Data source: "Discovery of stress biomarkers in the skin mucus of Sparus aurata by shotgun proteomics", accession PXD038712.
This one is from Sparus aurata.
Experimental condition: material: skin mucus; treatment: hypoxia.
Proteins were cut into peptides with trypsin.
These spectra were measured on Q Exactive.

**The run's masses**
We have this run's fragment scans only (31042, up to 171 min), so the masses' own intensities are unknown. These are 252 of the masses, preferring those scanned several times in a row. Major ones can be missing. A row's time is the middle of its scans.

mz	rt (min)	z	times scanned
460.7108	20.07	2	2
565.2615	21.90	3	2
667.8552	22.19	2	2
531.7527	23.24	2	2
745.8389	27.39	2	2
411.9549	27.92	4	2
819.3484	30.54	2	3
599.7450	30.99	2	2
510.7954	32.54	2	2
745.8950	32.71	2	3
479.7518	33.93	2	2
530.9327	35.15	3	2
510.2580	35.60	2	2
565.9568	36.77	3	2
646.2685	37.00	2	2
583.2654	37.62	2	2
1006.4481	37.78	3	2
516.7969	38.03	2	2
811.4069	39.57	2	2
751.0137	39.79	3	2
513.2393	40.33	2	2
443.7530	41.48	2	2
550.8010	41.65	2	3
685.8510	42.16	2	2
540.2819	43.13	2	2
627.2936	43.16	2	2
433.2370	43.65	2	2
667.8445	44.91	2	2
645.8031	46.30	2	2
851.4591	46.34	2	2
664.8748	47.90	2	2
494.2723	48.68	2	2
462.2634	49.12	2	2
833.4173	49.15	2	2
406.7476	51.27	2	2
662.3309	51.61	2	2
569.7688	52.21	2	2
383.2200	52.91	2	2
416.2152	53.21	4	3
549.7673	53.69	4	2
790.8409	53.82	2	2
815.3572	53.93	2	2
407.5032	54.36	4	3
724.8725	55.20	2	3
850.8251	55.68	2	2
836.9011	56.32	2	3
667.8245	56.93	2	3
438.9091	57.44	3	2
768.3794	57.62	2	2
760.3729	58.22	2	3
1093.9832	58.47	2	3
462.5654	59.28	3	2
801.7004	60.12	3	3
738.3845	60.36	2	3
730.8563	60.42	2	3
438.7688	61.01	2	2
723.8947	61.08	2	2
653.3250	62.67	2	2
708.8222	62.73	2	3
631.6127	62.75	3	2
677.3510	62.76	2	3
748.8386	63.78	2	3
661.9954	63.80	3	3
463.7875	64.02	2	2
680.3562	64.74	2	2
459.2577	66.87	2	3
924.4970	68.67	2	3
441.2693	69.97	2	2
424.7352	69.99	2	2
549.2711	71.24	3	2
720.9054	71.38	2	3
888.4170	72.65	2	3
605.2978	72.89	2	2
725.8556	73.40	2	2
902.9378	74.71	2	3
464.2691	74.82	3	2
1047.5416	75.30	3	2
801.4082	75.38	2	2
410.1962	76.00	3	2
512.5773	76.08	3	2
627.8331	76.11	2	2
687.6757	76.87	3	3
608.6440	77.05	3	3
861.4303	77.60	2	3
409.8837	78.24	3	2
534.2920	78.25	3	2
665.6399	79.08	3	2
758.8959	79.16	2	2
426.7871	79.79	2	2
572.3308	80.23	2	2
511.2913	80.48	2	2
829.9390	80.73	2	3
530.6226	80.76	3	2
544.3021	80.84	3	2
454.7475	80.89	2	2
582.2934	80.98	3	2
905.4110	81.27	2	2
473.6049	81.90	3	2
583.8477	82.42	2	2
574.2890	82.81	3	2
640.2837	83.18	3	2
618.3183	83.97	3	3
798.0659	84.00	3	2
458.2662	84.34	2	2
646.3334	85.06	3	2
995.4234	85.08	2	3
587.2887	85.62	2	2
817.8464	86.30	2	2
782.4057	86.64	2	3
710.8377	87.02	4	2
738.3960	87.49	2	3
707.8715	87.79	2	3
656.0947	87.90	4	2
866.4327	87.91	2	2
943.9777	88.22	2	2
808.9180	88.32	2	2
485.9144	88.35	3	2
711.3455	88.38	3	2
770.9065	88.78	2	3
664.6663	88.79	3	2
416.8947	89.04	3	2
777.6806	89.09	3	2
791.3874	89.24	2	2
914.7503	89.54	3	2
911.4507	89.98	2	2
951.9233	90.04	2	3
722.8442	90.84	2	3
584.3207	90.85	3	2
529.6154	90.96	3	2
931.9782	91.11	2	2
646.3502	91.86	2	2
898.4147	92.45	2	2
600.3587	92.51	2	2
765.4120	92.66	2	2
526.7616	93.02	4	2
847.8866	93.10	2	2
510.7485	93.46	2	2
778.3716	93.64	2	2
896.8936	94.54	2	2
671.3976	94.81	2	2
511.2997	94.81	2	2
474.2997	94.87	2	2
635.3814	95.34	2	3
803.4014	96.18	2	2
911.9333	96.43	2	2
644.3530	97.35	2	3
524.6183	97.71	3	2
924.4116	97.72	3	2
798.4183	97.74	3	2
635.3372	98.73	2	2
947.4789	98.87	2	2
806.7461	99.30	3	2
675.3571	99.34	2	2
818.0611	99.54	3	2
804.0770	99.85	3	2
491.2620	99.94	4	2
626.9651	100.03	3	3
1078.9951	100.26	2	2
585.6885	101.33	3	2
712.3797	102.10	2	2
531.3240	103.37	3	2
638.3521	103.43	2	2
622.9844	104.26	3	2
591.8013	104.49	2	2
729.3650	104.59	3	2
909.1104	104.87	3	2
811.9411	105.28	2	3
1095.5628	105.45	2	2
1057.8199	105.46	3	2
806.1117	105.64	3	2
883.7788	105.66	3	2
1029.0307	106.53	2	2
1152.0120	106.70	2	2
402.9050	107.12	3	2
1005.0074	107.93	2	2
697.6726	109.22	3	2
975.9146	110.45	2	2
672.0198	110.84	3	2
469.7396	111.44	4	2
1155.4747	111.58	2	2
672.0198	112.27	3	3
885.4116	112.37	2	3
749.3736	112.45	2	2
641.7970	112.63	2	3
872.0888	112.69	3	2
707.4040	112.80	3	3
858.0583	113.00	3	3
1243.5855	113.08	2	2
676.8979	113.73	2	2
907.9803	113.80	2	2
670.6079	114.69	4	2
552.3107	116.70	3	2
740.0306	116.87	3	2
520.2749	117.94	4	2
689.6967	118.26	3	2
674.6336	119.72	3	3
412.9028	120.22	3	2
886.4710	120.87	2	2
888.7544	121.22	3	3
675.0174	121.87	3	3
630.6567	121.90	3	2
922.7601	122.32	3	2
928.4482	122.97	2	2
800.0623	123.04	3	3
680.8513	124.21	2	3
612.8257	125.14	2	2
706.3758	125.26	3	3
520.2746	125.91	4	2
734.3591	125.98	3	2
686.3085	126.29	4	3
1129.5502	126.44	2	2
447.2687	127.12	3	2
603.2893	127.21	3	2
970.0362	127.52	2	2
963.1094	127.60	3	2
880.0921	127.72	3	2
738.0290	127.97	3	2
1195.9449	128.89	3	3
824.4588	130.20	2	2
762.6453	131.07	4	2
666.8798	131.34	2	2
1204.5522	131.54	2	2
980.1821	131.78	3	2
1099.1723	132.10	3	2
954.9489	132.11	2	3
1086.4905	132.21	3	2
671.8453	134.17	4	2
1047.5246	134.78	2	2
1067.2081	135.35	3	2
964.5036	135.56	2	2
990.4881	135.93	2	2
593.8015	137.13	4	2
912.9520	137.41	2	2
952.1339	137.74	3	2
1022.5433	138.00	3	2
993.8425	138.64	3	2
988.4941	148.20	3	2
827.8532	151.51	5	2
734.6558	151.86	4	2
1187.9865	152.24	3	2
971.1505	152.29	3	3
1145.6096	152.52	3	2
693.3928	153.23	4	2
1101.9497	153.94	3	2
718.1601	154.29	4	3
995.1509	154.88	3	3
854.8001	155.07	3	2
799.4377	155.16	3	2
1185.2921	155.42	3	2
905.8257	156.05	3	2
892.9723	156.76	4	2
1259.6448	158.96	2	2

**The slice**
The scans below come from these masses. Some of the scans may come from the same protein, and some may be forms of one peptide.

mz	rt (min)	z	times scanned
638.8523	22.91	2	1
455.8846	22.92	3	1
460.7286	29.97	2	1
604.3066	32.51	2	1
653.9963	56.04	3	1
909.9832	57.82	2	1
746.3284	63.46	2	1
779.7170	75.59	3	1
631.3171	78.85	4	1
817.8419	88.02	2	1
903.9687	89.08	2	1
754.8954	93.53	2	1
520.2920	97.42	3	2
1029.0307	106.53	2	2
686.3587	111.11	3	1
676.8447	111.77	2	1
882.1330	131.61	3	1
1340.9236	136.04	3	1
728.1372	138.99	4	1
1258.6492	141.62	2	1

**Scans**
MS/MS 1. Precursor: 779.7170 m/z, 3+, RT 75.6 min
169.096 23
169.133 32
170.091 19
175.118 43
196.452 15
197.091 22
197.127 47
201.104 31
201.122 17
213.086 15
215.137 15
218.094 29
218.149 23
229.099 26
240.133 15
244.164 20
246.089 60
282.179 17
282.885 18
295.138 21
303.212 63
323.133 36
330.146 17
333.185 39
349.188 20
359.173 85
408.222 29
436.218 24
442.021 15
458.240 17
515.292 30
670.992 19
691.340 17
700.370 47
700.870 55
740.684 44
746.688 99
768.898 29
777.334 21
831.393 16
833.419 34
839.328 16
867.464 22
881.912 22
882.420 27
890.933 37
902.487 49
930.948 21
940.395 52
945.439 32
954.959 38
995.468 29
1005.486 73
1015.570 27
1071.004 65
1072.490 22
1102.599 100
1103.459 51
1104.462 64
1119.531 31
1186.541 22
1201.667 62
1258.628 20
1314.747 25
Best hit: VPMTQDEHPRPQTTLEQMAK (0.99)
Source protein: 3-ketoacyl-CoA thiolase, mitochondrial (ACAA2, A0A0B4KJJ6)
Fragment annotation:
y2	218.149
y3	349.188
y12^2+	700.370
y13^2+	768.898
y14^2+	833.419
y15^2+	890.933
y16^2+	954.959
y17^2+	1005.486
y18^2+	1071.004
y19^2+	1119.531
y19^3+	746.688
b2	197.127
b16^2+	930.948
y2-NH3	201.122
y5-NH3^2+	295.138
y15-NH3^2+	882.420
a2	169.133
int. PMT	330.146
y12^2+ 13C	700.870

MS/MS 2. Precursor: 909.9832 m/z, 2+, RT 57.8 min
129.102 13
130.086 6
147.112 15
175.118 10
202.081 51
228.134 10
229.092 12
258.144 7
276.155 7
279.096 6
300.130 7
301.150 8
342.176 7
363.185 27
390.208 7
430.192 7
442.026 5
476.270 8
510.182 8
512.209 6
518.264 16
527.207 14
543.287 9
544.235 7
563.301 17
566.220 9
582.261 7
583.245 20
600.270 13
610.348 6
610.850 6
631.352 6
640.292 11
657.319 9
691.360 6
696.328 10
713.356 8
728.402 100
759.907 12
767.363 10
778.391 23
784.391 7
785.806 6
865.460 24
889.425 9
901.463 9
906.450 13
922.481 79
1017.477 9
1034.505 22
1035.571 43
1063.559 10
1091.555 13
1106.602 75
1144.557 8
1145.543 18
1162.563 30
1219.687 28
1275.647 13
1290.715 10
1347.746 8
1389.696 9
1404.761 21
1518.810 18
Best hit: SNVNGGAIAIGHPLGASGAR (0.99)
Source protein: 3-ketoacyl-CoA thiolase, mitochondrial (ACAA2, A0A0B4KJJ6)
Fragment annotation:
y1	175.118
y4	390.208
y6	518.264
y7	631.352
y8	728.402
y9	865.460
y10	922.481
y11	1035.571
y12	1106.602
y13	1219.687
y13^2+	610.348
y14	1290.715
y15	1347.746
y16	1404.761
y17	1518.810
y17^2+	759.907
b2	202.081
b3	301.150
b7	600.270
b8	713.356
b9	784.391
b12	1091.555
b6-NH3	512.209
b7-H2O	582.261
b7-NH3	583.245
b8-NH3	696.328
b9-NH3	767.363
a12	1063.559
parent-NH3^2+	901.463
int. NGG	229.092
int. NGGA	300.130
y13^2+ 13C	610.850
Probably co-isolated: SDLNNLQQQSQSLSEK (2+, m/z 909.95): y1 147.112, y2 276.155, y3 363.185, b4 430.192, y4 476.270, b5 544.235, y5 563.301, b6 657.319, y6 691.360, y7 778.391, y8 906.450, y9 1034.505, y10 1162.563, y11 1275.647, y12 1389.696

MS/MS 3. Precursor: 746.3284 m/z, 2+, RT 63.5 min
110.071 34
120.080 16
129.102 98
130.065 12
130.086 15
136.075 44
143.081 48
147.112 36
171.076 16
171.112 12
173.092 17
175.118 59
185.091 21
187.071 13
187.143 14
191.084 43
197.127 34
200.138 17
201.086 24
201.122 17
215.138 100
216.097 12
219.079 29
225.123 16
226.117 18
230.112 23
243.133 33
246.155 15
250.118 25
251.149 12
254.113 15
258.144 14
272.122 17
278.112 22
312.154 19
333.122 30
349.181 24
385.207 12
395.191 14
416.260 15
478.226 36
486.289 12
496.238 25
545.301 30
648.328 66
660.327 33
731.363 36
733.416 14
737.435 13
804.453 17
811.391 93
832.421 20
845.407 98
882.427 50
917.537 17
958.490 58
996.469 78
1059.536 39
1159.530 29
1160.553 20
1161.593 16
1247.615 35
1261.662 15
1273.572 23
Best hit: SMNYNAYGLESSR (0.99)
Source protein: Keratin, type II cytoskeletal 8-like (LOC115583920, A0A671XHD7) (or a close relative)
Fragment annotation:
y1	175.118
y3	349.181
y4	478.226
y6	648.328
y7	811.391
y8	882.427
y9	996.469
y10	1159.530
y11	1273.572
b2	219.079
b3	333.122
a2	191.084
imm. Y	136.075

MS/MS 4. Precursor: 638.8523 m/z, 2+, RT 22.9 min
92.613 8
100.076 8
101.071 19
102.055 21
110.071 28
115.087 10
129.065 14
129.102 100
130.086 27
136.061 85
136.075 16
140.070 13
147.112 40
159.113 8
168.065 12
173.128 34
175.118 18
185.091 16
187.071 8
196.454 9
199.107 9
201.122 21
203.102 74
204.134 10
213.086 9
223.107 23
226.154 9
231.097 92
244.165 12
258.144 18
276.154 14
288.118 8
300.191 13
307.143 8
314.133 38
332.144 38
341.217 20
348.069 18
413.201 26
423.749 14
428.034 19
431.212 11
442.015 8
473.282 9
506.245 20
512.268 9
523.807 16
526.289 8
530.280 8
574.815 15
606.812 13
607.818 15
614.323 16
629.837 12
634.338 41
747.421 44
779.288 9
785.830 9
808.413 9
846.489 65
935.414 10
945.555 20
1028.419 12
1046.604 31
Best hit: TETVVIKTEEK (0.99)
Source protein: Keratin, type II cytoskeletal 8-like (LOC115583920, A0A671XHD7) (or a close relative)
Fragment annotation:
y1	147.112
y2	276.154
y4	506.245
y5	634.338
y6	747.421
y7	846.489
y7^2+	423.749
y8	945.555
y8^2+	473.282
y9	1046.604
y9^2+	523.807
b2	231.097
b3	332.144
b4	431.212
b5	530.280
y1-H2O	129.102
y1-NH3	130.086
y2-H2O	258.144
b2-H2O	213.086
b3-H2O	314.133
b4-H2O	413.201
b5-H2O	512.268
a2	203.102
int. TV-CO	173.128
int. TV	201.122
int. TVV	300.191
imm. E	102.055

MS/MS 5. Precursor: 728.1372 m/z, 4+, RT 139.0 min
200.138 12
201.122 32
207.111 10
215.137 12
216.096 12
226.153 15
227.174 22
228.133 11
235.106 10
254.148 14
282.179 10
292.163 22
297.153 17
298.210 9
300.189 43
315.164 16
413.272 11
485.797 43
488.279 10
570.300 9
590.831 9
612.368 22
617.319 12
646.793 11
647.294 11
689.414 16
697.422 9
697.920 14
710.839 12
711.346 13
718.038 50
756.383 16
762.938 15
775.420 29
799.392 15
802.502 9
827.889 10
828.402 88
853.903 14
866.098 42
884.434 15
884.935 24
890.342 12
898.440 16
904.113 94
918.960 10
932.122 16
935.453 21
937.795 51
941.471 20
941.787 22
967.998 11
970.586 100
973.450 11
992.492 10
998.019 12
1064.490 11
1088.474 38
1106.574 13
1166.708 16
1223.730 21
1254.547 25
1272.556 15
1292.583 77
Best hit: VVAYHVSGC[+57.0215]DPSIMGIGPVPAITEALKK (0.90)
Source protein: 3-ketoacyl-CoA thiolase, mitochondrial (ACAA2, A0A0B4KJJ6)
Fragment annotation:
y6	689.414
y7	802.502
y9	970.586
y9^2+	485.797
y11	1166.708
y12	1223.730
y12^2+	612.368
y14^2+	697.422
y15^2+	762.938
b5	570.300
b9	973.450
b10	1088.474
b12	1272.556
b12-H2O	1254.547
int. GIG	228.133
int. GPV	254.148
int. PAI	282.179
y14^2+ 13C	697.920

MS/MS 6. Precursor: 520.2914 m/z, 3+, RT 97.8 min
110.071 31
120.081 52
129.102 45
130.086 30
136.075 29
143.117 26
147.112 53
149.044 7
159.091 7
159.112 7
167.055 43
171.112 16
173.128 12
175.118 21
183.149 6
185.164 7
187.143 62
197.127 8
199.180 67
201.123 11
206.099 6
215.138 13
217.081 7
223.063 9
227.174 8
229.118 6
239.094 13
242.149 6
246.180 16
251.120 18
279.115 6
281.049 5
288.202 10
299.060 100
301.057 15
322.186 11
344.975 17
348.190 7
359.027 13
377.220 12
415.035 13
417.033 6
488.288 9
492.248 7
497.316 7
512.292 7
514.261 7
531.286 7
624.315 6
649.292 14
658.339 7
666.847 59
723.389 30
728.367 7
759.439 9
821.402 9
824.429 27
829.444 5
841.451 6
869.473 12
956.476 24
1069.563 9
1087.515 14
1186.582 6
Best hit: LINRLQSEIDMVK (0.99)
Source protein: Keratin, type II cytoskeletal 8-like (LOC115583920, A0A671XHD7) (or a close relative)
Fragment annotation:
y1	147.112
y2	246.180
y3	377.220
y4	492.248
y7	821.402
y11^2+	666.847
y12^2+	723.389
b2	227.174
b4	497.316
y1-H2O	129.102
y1-NH3	130.086
y11-NH3^2+	658.339
a2	199.180
int. NRLQ	512.292

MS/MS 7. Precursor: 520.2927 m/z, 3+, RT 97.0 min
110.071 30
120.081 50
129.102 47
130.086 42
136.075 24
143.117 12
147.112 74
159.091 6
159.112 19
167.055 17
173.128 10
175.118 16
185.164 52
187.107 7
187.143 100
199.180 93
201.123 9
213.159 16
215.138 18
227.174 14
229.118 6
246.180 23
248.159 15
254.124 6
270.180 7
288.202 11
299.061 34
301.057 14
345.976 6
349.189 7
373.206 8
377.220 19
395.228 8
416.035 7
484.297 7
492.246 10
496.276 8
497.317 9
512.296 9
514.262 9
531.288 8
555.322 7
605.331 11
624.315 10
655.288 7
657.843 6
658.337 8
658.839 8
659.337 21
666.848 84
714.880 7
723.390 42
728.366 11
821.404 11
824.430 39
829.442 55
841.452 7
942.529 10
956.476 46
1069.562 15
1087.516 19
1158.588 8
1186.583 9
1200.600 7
Same precursor as scan 6. The peaks in common include scan 6's b4, y1, y2, y3, y4, y7, y11^2+ and y12^2+.
Best hit: LINRLQSEIDMVK (0.99)
Source protein: Keratin, type II cytoskeletal 8-like (LOC115583920, A0A671XHD7) (or a close relative)
Fragment annotation:
y1	147.112
y2	246.180
y3	377.220
y4	492.246
y5	605.331
y7	821.404
y11^2+	666.848
y12^2+	723.390
b2	227.174
b4	497.317
y1-H2O	129.102
y1-NH3	130.086
y11-H2O^2+	657.843
y11-NH3^2+	658.337
y12-NH3^2+	714.880
a2	199.180
y11-NH3^2+ 13C	658.839

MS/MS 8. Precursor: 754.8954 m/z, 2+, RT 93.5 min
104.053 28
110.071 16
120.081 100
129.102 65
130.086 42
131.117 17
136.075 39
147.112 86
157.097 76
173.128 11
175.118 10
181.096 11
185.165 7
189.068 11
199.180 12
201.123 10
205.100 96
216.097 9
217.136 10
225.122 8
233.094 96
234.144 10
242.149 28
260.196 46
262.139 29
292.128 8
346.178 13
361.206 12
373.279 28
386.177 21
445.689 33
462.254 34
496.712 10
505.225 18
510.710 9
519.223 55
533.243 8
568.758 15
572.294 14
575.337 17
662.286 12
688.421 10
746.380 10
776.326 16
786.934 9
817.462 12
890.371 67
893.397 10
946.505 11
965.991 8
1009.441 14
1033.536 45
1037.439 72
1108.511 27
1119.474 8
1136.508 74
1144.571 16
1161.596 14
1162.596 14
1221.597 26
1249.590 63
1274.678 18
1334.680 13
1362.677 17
Best hit: RNDFENNFVLIK (0.99)
Source protein: Keratin, type II cytoskeletal 8-like (LOC115583920, A0A671XHD7) (or a close relative)
Fragment annotation:
y1	147.112
y2	260.196
y3	373.279
b3	386.177
b4	533.243
b5	662.286
b6	776.326
b7	890.371
b7^2+	445.689
b8	1037.439
b8^2+	519.223
b9	1136.508
b9^2+	568.758
b10	1249.590
b11	1362.677
y1-H2O	129.102
y1-NH3	130.086
b8-NH3^2+	510.710
b9-NH3	1119.474
a8	1009.441
a9	1108.511
a10	1221.597
a11	1334.680
parent-NH3^2+	746.380
imm. F	120.081

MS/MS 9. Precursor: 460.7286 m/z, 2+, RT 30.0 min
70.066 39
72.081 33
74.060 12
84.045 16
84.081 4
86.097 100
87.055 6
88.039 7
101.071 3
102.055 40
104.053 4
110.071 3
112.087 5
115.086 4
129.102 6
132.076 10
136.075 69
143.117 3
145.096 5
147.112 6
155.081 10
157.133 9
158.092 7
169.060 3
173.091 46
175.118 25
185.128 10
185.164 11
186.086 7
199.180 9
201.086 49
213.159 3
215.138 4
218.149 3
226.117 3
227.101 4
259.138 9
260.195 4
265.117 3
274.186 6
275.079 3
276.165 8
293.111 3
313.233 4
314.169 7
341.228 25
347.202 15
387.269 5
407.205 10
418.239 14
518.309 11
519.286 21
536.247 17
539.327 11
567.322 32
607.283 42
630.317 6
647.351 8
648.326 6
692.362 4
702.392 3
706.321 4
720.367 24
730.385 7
Best hit: AEIAEMTR (0.99)
Source protein: Keratin, type II cytoskeletal 8-like (LOC115583920, A0A671XHD7) (or a close relative)
Fragment annotation:
y1	175.118
y2	276.165
y3	407.205
y4	536.247
y5	607.283
y6	720.367
b2	201.086
b3	314.169
y1-NH3	158.092
y2-NH3	259.138
a2	173.091
imm. T	74.060
imm. E-H2O	84.045
imm. L/I	86.097
imm. E	102.055
imm. M	104.053
imm. R-NH3	112.087
Probably co-isolated: RLAPEYETAATR (3+, m/z 459.91): b3 341.228, y3 347.202, y4 418.239, y5 519.286, b5 567.322, y6 648.326, b6 730.385

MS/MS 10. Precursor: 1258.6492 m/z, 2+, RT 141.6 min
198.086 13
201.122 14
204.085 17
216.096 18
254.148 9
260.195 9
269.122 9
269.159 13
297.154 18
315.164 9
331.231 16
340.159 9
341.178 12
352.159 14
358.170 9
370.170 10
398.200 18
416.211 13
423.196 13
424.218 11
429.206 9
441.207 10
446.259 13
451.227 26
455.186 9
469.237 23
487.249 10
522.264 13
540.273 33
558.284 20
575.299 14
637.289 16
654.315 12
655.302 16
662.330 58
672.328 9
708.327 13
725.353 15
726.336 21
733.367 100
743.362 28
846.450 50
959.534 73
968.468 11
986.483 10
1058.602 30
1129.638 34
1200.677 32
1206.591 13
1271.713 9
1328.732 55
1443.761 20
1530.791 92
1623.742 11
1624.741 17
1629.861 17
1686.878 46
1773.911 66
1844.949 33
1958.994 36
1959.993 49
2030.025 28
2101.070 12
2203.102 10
Best hit: GGTVTAANASGVSDGAAAVLIASEDALK (0.99)
Source protein: 3-ketoacyl-CoA thiolase, mitochondrial (ACAA2, A0A0B4KJJ6)
Fragment annotation:
y2	260.195
y3	331.231
y4	446.259
y5	575.299
y6	662.330
y7	733.367
y8	846.450
y9	959.534
y10	1058.602
y11	1129.638
y12	1200.677
y13	1271.713
y14	1328.732
y15	1443.761
y16	1530.791
y17	1629.861
y18	1686.878
y19	1773.911
y20	1844.949
y21	1958.994
y22	2030.025
y23	2101.070
b3	216.096
b4	315.164
b5	416.211
b6	487.249
b7	558.284
b8	672.328
b9	743.362
b12	986.483
b3-H2O	198.086
b4-H2O	297.154
b5-H2O	398.200
b6-H2O	469.237
b7-H2O	540.273
b8-H2O	654.315
b8-NH3	655.302
b9-H2O	725.353
b9-NH3	726.336
b12-H2O	968.468
int. TV	201.122
int. TAAN	358.170
y21 13C	1959.993

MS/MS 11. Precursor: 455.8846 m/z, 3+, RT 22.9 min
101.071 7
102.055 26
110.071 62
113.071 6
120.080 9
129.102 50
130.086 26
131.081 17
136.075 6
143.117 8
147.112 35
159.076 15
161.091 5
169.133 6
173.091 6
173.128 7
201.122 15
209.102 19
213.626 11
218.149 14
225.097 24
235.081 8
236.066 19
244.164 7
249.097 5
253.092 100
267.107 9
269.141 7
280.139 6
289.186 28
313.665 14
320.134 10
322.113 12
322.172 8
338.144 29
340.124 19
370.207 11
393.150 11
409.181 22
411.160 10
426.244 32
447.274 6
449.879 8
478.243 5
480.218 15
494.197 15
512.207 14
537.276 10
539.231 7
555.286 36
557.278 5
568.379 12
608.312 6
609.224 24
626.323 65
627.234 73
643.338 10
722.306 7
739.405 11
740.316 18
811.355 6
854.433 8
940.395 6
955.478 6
Best hit: DHSATDLAEHAAK (0.99)
Source protein: 3-ketoacyl-CoA thiolase, mitochondrial (ACAA2, A0A0B4KJJ6)
Fragment annotation:
y1	147.112
y2	218.149
y3	289.186
y4	426.244
y4^2+	213.626
y5	555.286
y6	626.323
y6^2+	313.665
y7	739.405
y7^2+	370.207
y8	854.433
y9	955.478
y9^2+	478.243
y11^2+	557.278
b2	253.092
b3	340.124
b4	411.160
b5	512.207
b6	627.234
b7	740.316
b8	811.355
b9	940.395
b10^2+	539.231
y1-H2O	129.102
y1-NH3	130.086
y2-NH3	201.122
y5-H2O	537.276
y5-H2O^2+	269.141
y6-H2O	608.312
b2-H2O	235.081
b3-H2O	322.113
b4-H2O	393.150
b5-H2O	494.197
b6-H2O	609.224
b7-H2O	722.306
a2	225.097
parent-H2O^3+	449.879
int. SA-CO	131.081
int. SA	159.076
int. AT	173.091
int. HA	209.102
int. EH-H2O	249.097
int. EH	267.107
int. HAA	280.139
int. AEH-H2O	320.134
int. AEH	338.144
int. AEHA	409.181
imm. E	102.055
imm. H	110.071

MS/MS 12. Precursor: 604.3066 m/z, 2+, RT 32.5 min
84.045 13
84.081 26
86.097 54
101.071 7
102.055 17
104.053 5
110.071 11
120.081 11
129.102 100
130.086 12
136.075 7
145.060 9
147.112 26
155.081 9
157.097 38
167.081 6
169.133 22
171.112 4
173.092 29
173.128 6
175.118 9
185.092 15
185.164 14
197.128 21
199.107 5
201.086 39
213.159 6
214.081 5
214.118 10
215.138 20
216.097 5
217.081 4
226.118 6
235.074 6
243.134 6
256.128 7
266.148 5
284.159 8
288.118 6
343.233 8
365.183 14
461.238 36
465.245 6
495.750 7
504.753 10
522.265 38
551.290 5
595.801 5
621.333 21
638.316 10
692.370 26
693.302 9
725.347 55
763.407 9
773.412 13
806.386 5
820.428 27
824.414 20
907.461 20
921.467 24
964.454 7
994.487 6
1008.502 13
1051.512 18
Best hit: GVGSSGAAVGGGGFK (0.99)
Source protein: Keratin, type II cytoskeletal 8-like (LOC115583920, A0A671XHD7) (or a close relative)
Fragment annotation:
y1	147.112
y5	465.245
y6	522.265
y7	621.333
y8	692.370
y9	763.407
y10	820.428
y11	907.461
y12	994.487
y13	1051.512
b2	157.097
b3	214.118
y1-NH3	130.086
a2	129.102
int. GS	145.060
int. AV	171.112
int. SGA	216.097
imm. K-NH3	84.081
imm. F	120.081

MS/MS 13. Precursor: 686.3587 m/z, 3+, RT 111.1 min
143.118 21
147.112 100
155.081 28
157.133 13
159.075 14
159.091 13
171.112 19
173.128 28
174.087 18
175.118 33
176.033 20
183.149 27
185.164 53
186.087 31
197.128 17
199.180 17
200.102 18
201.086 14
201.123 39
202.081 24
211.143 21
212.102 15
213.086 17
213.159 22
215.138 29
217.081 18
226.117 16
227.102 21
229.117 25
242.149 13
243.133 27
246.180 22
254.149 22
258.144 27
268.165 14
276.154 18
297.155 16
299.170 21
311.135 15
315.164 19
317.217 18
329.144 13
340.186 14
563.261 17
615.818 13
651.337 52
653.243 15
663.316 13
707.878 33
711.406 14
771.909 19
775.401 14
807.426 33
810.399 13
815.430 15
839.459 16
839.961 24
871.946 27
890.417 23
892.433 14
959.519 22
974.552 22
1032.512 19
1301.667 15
Best hit: NSLEAQIAEAEERGEIAVK (0.90)
Source protein: Keratin, type II cytoskeletal 8-like (LOC115583920, A0A671XHD7) (or a close relative)
Fragment annotation:
y1	147.112
y2	246.180
y3	317.217
y11^2+	615.818
y12	1301.667
y12^2+	651.337
y13^2+	707.878
y14^2+	771.909
y15^2+	807.426
y16^2+	871.946
b2	202.081
b3	315.164
b3-H2O	297.155
b8-NH3	810.399
a2	174.087
int. EAQ-H2O	311.135
int. EAQ	329.144

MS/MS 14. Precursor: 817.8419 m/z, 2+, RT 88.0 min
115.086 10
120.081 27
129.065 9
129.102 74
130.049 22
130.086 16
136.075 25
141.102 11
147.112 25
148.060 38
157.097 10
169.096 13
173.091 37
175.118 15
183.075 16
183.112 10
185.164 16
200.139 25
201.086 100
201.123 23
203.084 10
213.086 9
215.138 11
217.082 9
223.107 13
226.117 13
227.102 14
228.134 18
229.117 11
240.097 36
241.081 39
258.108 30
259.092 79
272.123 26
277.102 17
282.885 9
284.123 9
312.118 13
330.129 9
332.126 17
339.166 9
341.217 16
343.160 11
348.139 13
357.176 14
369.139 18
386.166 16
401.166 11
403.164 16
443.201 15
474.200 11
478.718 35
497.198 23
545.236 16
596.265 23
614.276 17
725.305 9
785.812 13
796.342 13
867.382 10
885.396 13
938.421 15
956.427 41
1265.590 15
Best hit: EQEQVEAAAMAEAEE (0.90)
Source protein: Keratin, type II cytoskeletal 8-like (LOC115583920, A0A671XHD7) (or a close relative)
Fragment annotation:
y1	148.060
y2	277.102
y3	348.139
b2	258.108
b5	614.276
b8	885.396
b9	956.427
y1-H2O	130.049
y2-H2O	259.092
y3-H2O	330.129
b2-H2O	240.097
b2-NH3	241.081
b3-H2O	369.139
b4-H2O	497.198
b5-H2O	596.265
b6-H2O	725.305
b7-H2O	796.342
b8-H2O	867.382
b9-H2O	938.421
int. EAA	272.123
int. MAE	332.126
int. EQV-H2O	339.166
int. EAAA	343.160
int. EQV	357.176
int. QEQ	386.166
int. AEAE	401.166
int. AMAE	403.164

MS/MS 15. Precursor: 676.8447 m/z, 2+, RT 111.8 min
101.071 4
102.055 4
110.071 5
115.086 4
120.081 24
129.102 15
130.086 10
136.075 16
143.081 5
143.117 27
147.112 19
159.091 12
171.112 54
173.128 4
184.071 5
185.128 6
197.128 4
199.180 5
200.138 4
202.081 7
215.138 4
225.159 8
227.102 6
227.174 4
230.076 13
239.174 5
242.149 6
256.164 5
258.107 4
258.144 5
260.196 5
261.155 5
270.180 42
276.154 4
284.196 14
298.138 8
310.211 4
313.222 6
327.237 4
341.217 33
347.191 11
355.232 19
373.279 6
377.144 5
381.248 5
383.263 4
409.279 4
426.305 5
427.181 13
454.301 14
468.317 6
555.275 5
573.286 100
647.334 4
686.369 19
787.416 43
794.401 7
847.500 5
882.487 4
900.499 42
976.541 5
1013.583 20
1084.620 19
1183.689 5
Compared with scan 8, this peptide measures about 156.10 Da lighter. Recurring here: that scan's y1, y2 and y3. Shifted by that mass: that scan's b3 to 230.076 (b2 here), b4 to 377.144 (b3 here).
Best hit: NDFENNFVLIK (0.90)
Source protein: Keratin, type II cytoskeletal 8-like (LOC115583920, A0A671XHD7) (or a close relative)
Fragment annotation:
y1	147.112
y2	260.196
y3	373.279
y5^2+	310.211
y7	847.500
y8	976.541
b2	230.076
b3	377.144
y1-H2O	129.102
y1-NH3	130.086
a2	202.081
imm. E	102.055
imm. F	120.081
Probably co-isolated: AVVALLTIPEAEK (2+, m/z 677.40): b2 171.112, b3 270.180, y2 276.154, b4 341.217, y3 347.191, b5 454.301, y5 573.286, y6 686.369, y7 787.416, y8 900.499, y9 1013.583, y10 1084.620, y11 1183.689

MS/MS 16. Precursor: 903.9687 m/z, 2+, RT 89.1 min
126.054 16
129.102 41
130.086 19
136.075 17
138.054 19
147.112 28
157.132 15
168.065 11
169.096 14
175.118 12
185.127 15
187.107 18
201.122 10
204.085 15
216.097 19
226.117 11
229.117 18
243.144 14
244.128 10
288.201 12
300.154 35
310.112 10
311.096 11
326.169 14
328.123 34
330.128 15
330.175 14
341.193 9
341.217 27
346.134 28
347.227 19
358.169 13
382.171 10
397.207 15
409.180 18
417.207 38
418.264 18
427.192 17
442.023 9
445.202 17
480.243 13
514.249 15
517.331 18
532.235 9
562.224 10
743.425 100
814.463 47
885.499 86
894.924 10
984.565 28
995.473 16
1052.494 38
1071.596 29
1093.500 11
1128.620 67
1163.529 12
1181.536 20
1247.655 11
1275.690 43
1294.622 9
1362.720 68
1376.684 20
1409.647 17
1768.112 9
Best hit: SSGGGVSFGSVAAPEVATVK (0.99)
Source protein: Keratin, type II cytoskeletal 8-like (LOC115583920, A0A671XHD7) (or a close relative)
Fragment annotation:
y1	147.112
y3	347.227
y4	418.264
y5	517.331
y7	743.425
y8	814.463
y9	885.499
y10	984.565
y11	1071.596
y12	1128.620
y13	1275.690
y14	1362.720
b5	346.134
b6	445.202
b7	532.235
y1-H2O	129.102
y1-NH3	130.086
b5-H2O	328.123
b6-H2O	427.192
a6	417.207
int. AP	169.096
int. VS	187.107
int. TV	201.122
int. GVS-H2O	226.117
int. EV	229.117
int. GVS	244.128
int. EVA	300.154
int. PEV	326.169
int. APEV	397.207

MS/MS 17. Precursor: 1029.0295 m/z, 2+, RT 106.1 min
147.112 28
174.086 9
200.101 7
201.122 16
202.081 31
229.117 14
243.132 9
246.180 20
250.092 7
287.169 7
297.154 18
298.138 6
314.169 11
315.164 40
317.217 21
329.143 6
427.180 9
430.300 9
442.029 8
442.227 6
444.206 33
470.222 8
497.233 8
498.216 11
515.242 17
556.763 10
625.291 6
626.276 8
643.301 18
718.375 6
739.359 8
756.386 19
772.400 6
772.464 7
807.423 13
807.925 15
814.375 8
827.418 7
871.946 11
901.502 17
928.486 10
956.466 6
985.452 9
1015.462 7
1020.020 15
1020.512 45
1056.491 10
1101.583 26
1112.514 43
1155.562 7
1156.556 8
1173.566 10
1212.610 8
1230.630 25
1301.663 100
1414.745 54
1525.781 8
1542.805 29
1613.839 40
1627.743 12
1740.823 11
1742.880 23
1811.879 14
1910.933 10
Same neutral mass as scan 13, in a different charge state, but 5 min earlier. Shared peaks include that scan's b2, b3, y1, y2, y3, y12, y15^2+ and y16^2+.
Best hit: NSLEAQIAEAEERGEIAVK (0.99)
Source protein: Keratin, type II cytoskeletal 8-like (LOC115583920, A0A671XHD7) (or a close relative)
Fragment annotation:
y1	147.112
y2	246.180
y3	317.217
y4	430.300
y7	772.464
y8	901.502
y10	1101.583
y11	1230.630
y12	1301.663
y13	1414.745
y14	1542.805
y15	1613.839
y15^2+	807.423
y16	1742.880
y16^2+	871.946
y17^2+	928.486
b2	202.081
b3	315.164
b4	444.206
b5	515.242
b6	643.301
b7	756.386
b8	827.418
b9	956.466
b15	1627.743
b15^2+	814.375
b16	1740.823
b17	1811.879
b18	1910.933
y11-H2O	1212.610
y14-NH3	1525.781
b3-H2O	297.154
b3-NH3	298.138
b4-NH3	427.180
b5-H2O	497.233
b5-NH3	498.216
b6-H2O	625.291
b6-NH3	626.276
b7-NH3	739.359
a2	174.086
a3	287.169
parent-H2O^2+	1020.020
parent-NH3^2+	1020.512
int. AQ	200.101
int. SL	201.122
int. LE	243.132
int. LEA	314.169
int. EAQ	329.143
int. LEAQ	442.227
y15^2+ 13C	807.925

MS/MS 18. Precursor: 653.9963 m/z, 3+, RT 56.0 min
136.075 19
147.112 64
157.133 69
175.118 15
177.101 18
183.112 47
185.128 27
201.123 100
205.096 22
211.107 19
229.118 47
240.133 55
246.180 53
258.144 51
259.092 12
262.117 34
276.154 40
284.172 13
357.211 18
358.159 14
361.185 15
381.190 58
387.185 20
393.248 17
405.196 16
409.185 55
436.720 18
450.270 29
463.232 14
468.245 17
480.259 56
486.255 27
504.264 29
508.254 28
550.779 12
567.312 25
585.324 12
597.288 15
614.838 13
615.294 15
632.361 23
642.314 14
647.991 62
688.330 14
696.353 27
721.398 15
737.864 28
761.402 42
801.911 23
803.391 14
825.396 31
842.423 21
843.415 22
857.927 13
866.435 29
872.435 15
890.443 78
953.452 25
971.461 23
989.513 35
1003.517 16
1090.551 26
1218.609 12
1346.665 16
Best hit: EVEKVEEQVEEKVEEK (0.99)
Source protein: Keratin, type II cytoskeletal 8-like (LOC115583920, A0A671XHD7) (or a close relative)
Fragment annotation:
y1	147.112
y2	276.154
y3	405.196
y4	504.264
y5	632.361
y6	761.402
y7	890.443
y8	989.513
y11^2+	688.330
y12^2+	737.864
y13^2+	801.911
y14^2+	866.435
b2	229.118
b3	358.159
b4	486.255
b5	585.324
b8	971.461
y2-H2O	258.144
y3-H2O	387.185
y7-H2O	872.435
y7-H2O^2+	436.720
y9-NH3^2+	550.779
y10-NH3^2+	615.294
y14-NH3^2+	857.927
b2-H2O	211.107
b4-H2O	468.245
b5-H2O	567.312
b6-H2O	696.353
b7-H2O	825.396
b8-H2O	953.452
a2	201.123
parent-H2O^3+	647.991
int. EE	259.092
int. VEK	357.211

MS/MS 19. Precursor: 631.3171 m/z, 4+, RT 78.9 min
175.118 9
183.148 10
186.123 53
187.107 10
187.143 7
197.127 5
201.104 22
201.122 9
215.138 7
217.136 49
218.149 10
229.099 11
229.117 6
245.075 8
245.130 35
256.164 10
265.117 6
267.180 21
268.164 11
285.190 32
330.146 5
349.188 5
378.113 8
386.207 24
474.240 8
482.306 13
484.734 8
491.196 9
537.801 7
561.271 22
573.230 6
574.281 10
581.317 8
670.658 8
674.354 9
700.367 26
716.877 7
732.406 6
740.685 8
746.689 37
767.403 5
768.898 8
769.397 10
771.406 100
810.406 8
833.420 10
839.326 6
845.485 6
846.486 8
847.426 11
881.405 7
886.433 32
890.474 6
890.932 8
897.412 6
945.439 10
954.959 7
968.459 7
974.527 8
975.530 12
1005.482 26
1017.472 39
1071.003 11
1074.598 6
Relative to scan 1, this peptide measures about 185.11 Da heavier. Shared peaks include scan 1's y12^2+, y13^2+, y14^2+, y15^2+, y16^2+, y17^2+, y18^2+ and y19^3+.
Best hit: GKVPMTQDEHPRPQTTLEQMAK (0.99)
Source protein: 3-ketoacyl-CoA thiolase, mitochondrial (ACAA2, A0A0B4KJJ6)
Fragment annotation:
y2	218.149
y3	349.188
y12^2+	700.367
y13^2+	768.898
y14^2+	833.420
y15^2+	890.932
y16^2+	954.959
y17^2+	1005.482
y17^3+	670.658
y18^2+	1071.003
y19^3+	746.689
b2	186.123
b3	285.190
y2-NH3	201.122
b3-H2O	267.180
b3-NH3	268.164
int. PMT	330.146
int. PMTQD	573.230
y13^2+ 13C	769.397

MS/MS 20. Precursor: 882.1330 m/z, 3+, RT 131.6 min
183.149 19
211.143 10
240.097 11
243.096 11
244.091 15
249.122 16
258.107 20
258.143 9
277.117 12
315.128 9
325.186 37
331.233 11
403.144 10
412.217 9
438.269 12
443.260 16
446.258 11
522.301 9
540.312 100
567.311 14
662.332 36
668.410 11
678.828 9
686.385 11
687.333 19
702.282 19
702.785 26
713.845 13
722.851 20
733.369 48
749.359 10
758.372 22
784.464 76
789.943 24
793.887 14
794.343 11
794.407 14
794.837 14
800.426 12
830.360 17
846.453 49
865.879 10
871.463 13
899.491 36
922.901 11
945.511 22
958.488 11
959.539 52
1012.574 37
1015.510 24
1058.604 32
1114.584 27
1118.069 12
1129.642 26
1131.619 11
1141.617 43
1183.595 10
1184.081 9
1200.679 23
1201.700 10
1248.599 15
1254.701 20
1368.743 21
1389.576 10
Relative to scan 10, this peptide measures about 128.09 Da heavier. Recurring here: scan 10's y4, y6, y7, y8, y9, y10, y11 and y12. Shifted by that mass: that scan's b4 to 443.260 (b5 here), b7 to 686.385 (b8 here), b8 to 800.426 (b9 here), b9 to 871.463 (b10 here), b12 to 1114.584 (b13 here).
Best hit: KGGTVTAANASGVSDGAAAVLIASEDALK (0.99)
Source protein: 3-ketoacyl-CoA thiolase, mitochondrial (ACAA2, A0A0B4KJJ6)
Fragment annotation:
y3	331.233
y4	446.258
y6	662.332
y7	733.369
y8	846.453
y9	959.539
y10	1058.604
y11	1129.642
y12	1200.679
b5	443.260
b8	686.385
b9	800.426
b10	871.463
b11	958.488
b12	1015.510
b13	1114.584
b16^2+	687.333
b17^2+	722.851
b18^2+	758.372
b19^2+	793.887
b14-H2O	1183.595
b17-H2O^2+	713.845
b18-H2O^2+	749.359
b27-H2O^2+	1184.081
int. DGA	244.091
int. GTV	258.143
int. DGAA	315.128
int. ASED	403.144

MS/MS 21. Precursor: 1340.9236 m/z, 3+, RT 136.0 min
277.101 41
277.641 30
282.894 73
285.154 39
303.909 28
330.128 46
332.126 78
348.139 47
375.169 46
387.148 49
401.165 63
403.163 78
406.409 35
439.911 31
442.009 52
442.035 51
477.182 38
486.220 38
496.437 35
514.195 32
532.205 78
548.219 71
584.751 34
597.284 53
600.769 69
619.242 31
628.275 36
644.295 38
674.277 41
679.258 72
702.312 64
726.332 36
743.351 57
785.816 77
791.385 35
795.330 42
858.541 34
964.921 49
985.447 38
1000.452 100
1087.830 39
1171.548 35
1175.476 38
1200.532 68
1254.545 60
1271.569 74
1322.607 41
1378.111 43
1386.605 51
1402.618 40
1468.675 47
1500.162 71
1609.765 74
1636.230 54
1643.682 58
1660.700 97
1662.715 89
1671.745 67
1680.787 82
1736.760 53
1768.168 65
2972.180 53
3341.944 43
Best hit: QEEVKEEEQAAMEEPAAVEEKEQ[+0.9840]EQVEAAAMAEAEE picked at isotope +1 (0.60) / QEEVKEEEQAAMEEPAAVEEKEQEQ[+0.9840]VEAAAMAEAEE picked at isotope +1 (0.15) / QEEVKEEEQAAMEEPAAVEEKEQEQVEAAAMAEAEE picked at isotope +2 (0.10)
A deamidated peptide is hard to tell from a heavier isotope of the unmodified one.
Source protein: Keratin, type II cytoskeletal 8-like (LOC115583920, A0A671XHD7) (or a close relative)
Fragment annotation (first sequence):
y2	277.101
y3	348.139
y4	477.182
y5	548.219
y6	679.258
b3	387.148
b4	486.220
b6	743.351
b10	1200.532
b10^2+	600.769
b11	1271.569
b12	1402.618
b14	1660.700
b24^2+	1386.605
b26^2+	1500.162
b31^2+	1736.760
y3-H2O	330.128
b5-NH3	597.284
b6-NH3	726.332
b11-NH3	1254.545
b14-NH3	1643.682
b30-NH3^2+	1662.715
int. AME	332.126
int. AEAE	401.165
int. AAME	403.163

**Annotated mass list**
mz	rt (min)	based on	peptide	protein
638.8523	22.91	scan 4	TETVVIKTEEK	Keratin, type II cytoskeletal 8-like (A0A671XHD7) (or a close relative)
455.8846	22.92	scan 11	DHSATDLAEHAAK	ACAA2
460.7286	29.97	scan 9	AEIAEMTR	Keratin, type II cytoskeletal 8-like (A0A671XHD7) (or a close relative)
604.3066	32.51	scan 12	GVGSSGAAVGGGGFK	Keratin, type II cytoskeletal 8-like (A0A671XHD7) (or a close relative)
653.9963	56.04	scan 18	EVEKVEEQVEEKVEEK	Keratin, type II cytoskeletal 8-like (A0A671XHD7) (or a close relative)
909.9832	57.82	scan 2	SNVNGGAIAIGHPLGASGAR	ACAA2
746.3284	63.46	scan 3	SMNYNAYGLESSR	Keratin, type II cytoskeletal 8-like (A0A671XHD7) (or a close relative)
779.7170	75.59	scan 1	VPMTQDEHPRPQTTLEQMAK	ACAA2
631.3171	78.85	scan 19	GKVPMTQDEHPRPQTTLEQMAK	ACAA2
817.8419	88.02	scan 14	EQEQVEAAAMAEAEE	Keratin, type II cytoskeletal 8-like (A0A671XHD7) (or a close relative)
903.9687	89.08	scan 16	SSGGGVSFGSVAAPEVATVK	Keratin, type II cytoskeletal 8-like (A0A671XHD7) (or a close relative)
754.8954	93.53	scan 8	RNDFENNFVLIK	Keratin, type II cytoskeletal 8-like (A0A671XHD7) (or a close relative)
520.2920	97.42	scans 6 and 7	LINRLQSEIDMVK	Keratin, type II cytoskeletal 8-like (A0A671XHD7) (or a close relative)
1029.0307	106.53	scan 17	NSLEAQIAEAEERGEIAVK	Keratin, type II cytoskeletal 8-like (A0A671XHD7) (or a close relative)
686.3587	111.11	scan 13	NSLEAQIAEAEERGEIAVK	Keratin, type II cytoskeletal 8-like (A0A671XHD7) (or a close relative)
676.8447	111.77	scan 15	NDFENNFVLIK	Keratin, type II cytoskeletal 8-like (A0A671XHD7) (or a close relative)
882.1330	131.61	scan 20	KGGTVTAANASGVSDGAAAVLIASEDALK	ACAA2
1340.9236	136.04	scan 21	QEEVKEEEQAAMEEPAAVEEKEQ[+0.9840]EQVEAAAMAEAEE picked at isotope +1 (uncertain)	Keratin, type II cytoskeletal 8-like (A0A671XHD7) (or a close relative)
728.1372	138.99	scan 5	VVAYHVSGC[+57.0215]DPSIMGIGPVPAITEALKK	ACAA2
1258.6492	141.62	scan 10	GGTVTAANASGVSDGAAAVLIASEDALK	ACAA2

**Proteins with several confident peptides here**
- Scans 1, 2, 5, 10, 11, 19 and 20: 7 peptides of 3-ketoacyl-CoA thiolase, mitochondrial (ACAA2, A0A0B4KJJ6). These scans cover residues 26-38, 213-234, 241-269, 279-306 and 341-360 of its 396 residues.
- Scans 3, 4, 6, 7, 8, 9, 12, 13, 14, 15, 16, 17, 18 and 21: 12 peptides of Keratin, type II cytoskeletal 8-like (LOC115583920, A0A671XHD7). These scans cover residues 78-92, 255-266, 374-394, 398-416, 484-496, 513-532, 539-549, 558-573 and 578-613 of its 613 residues.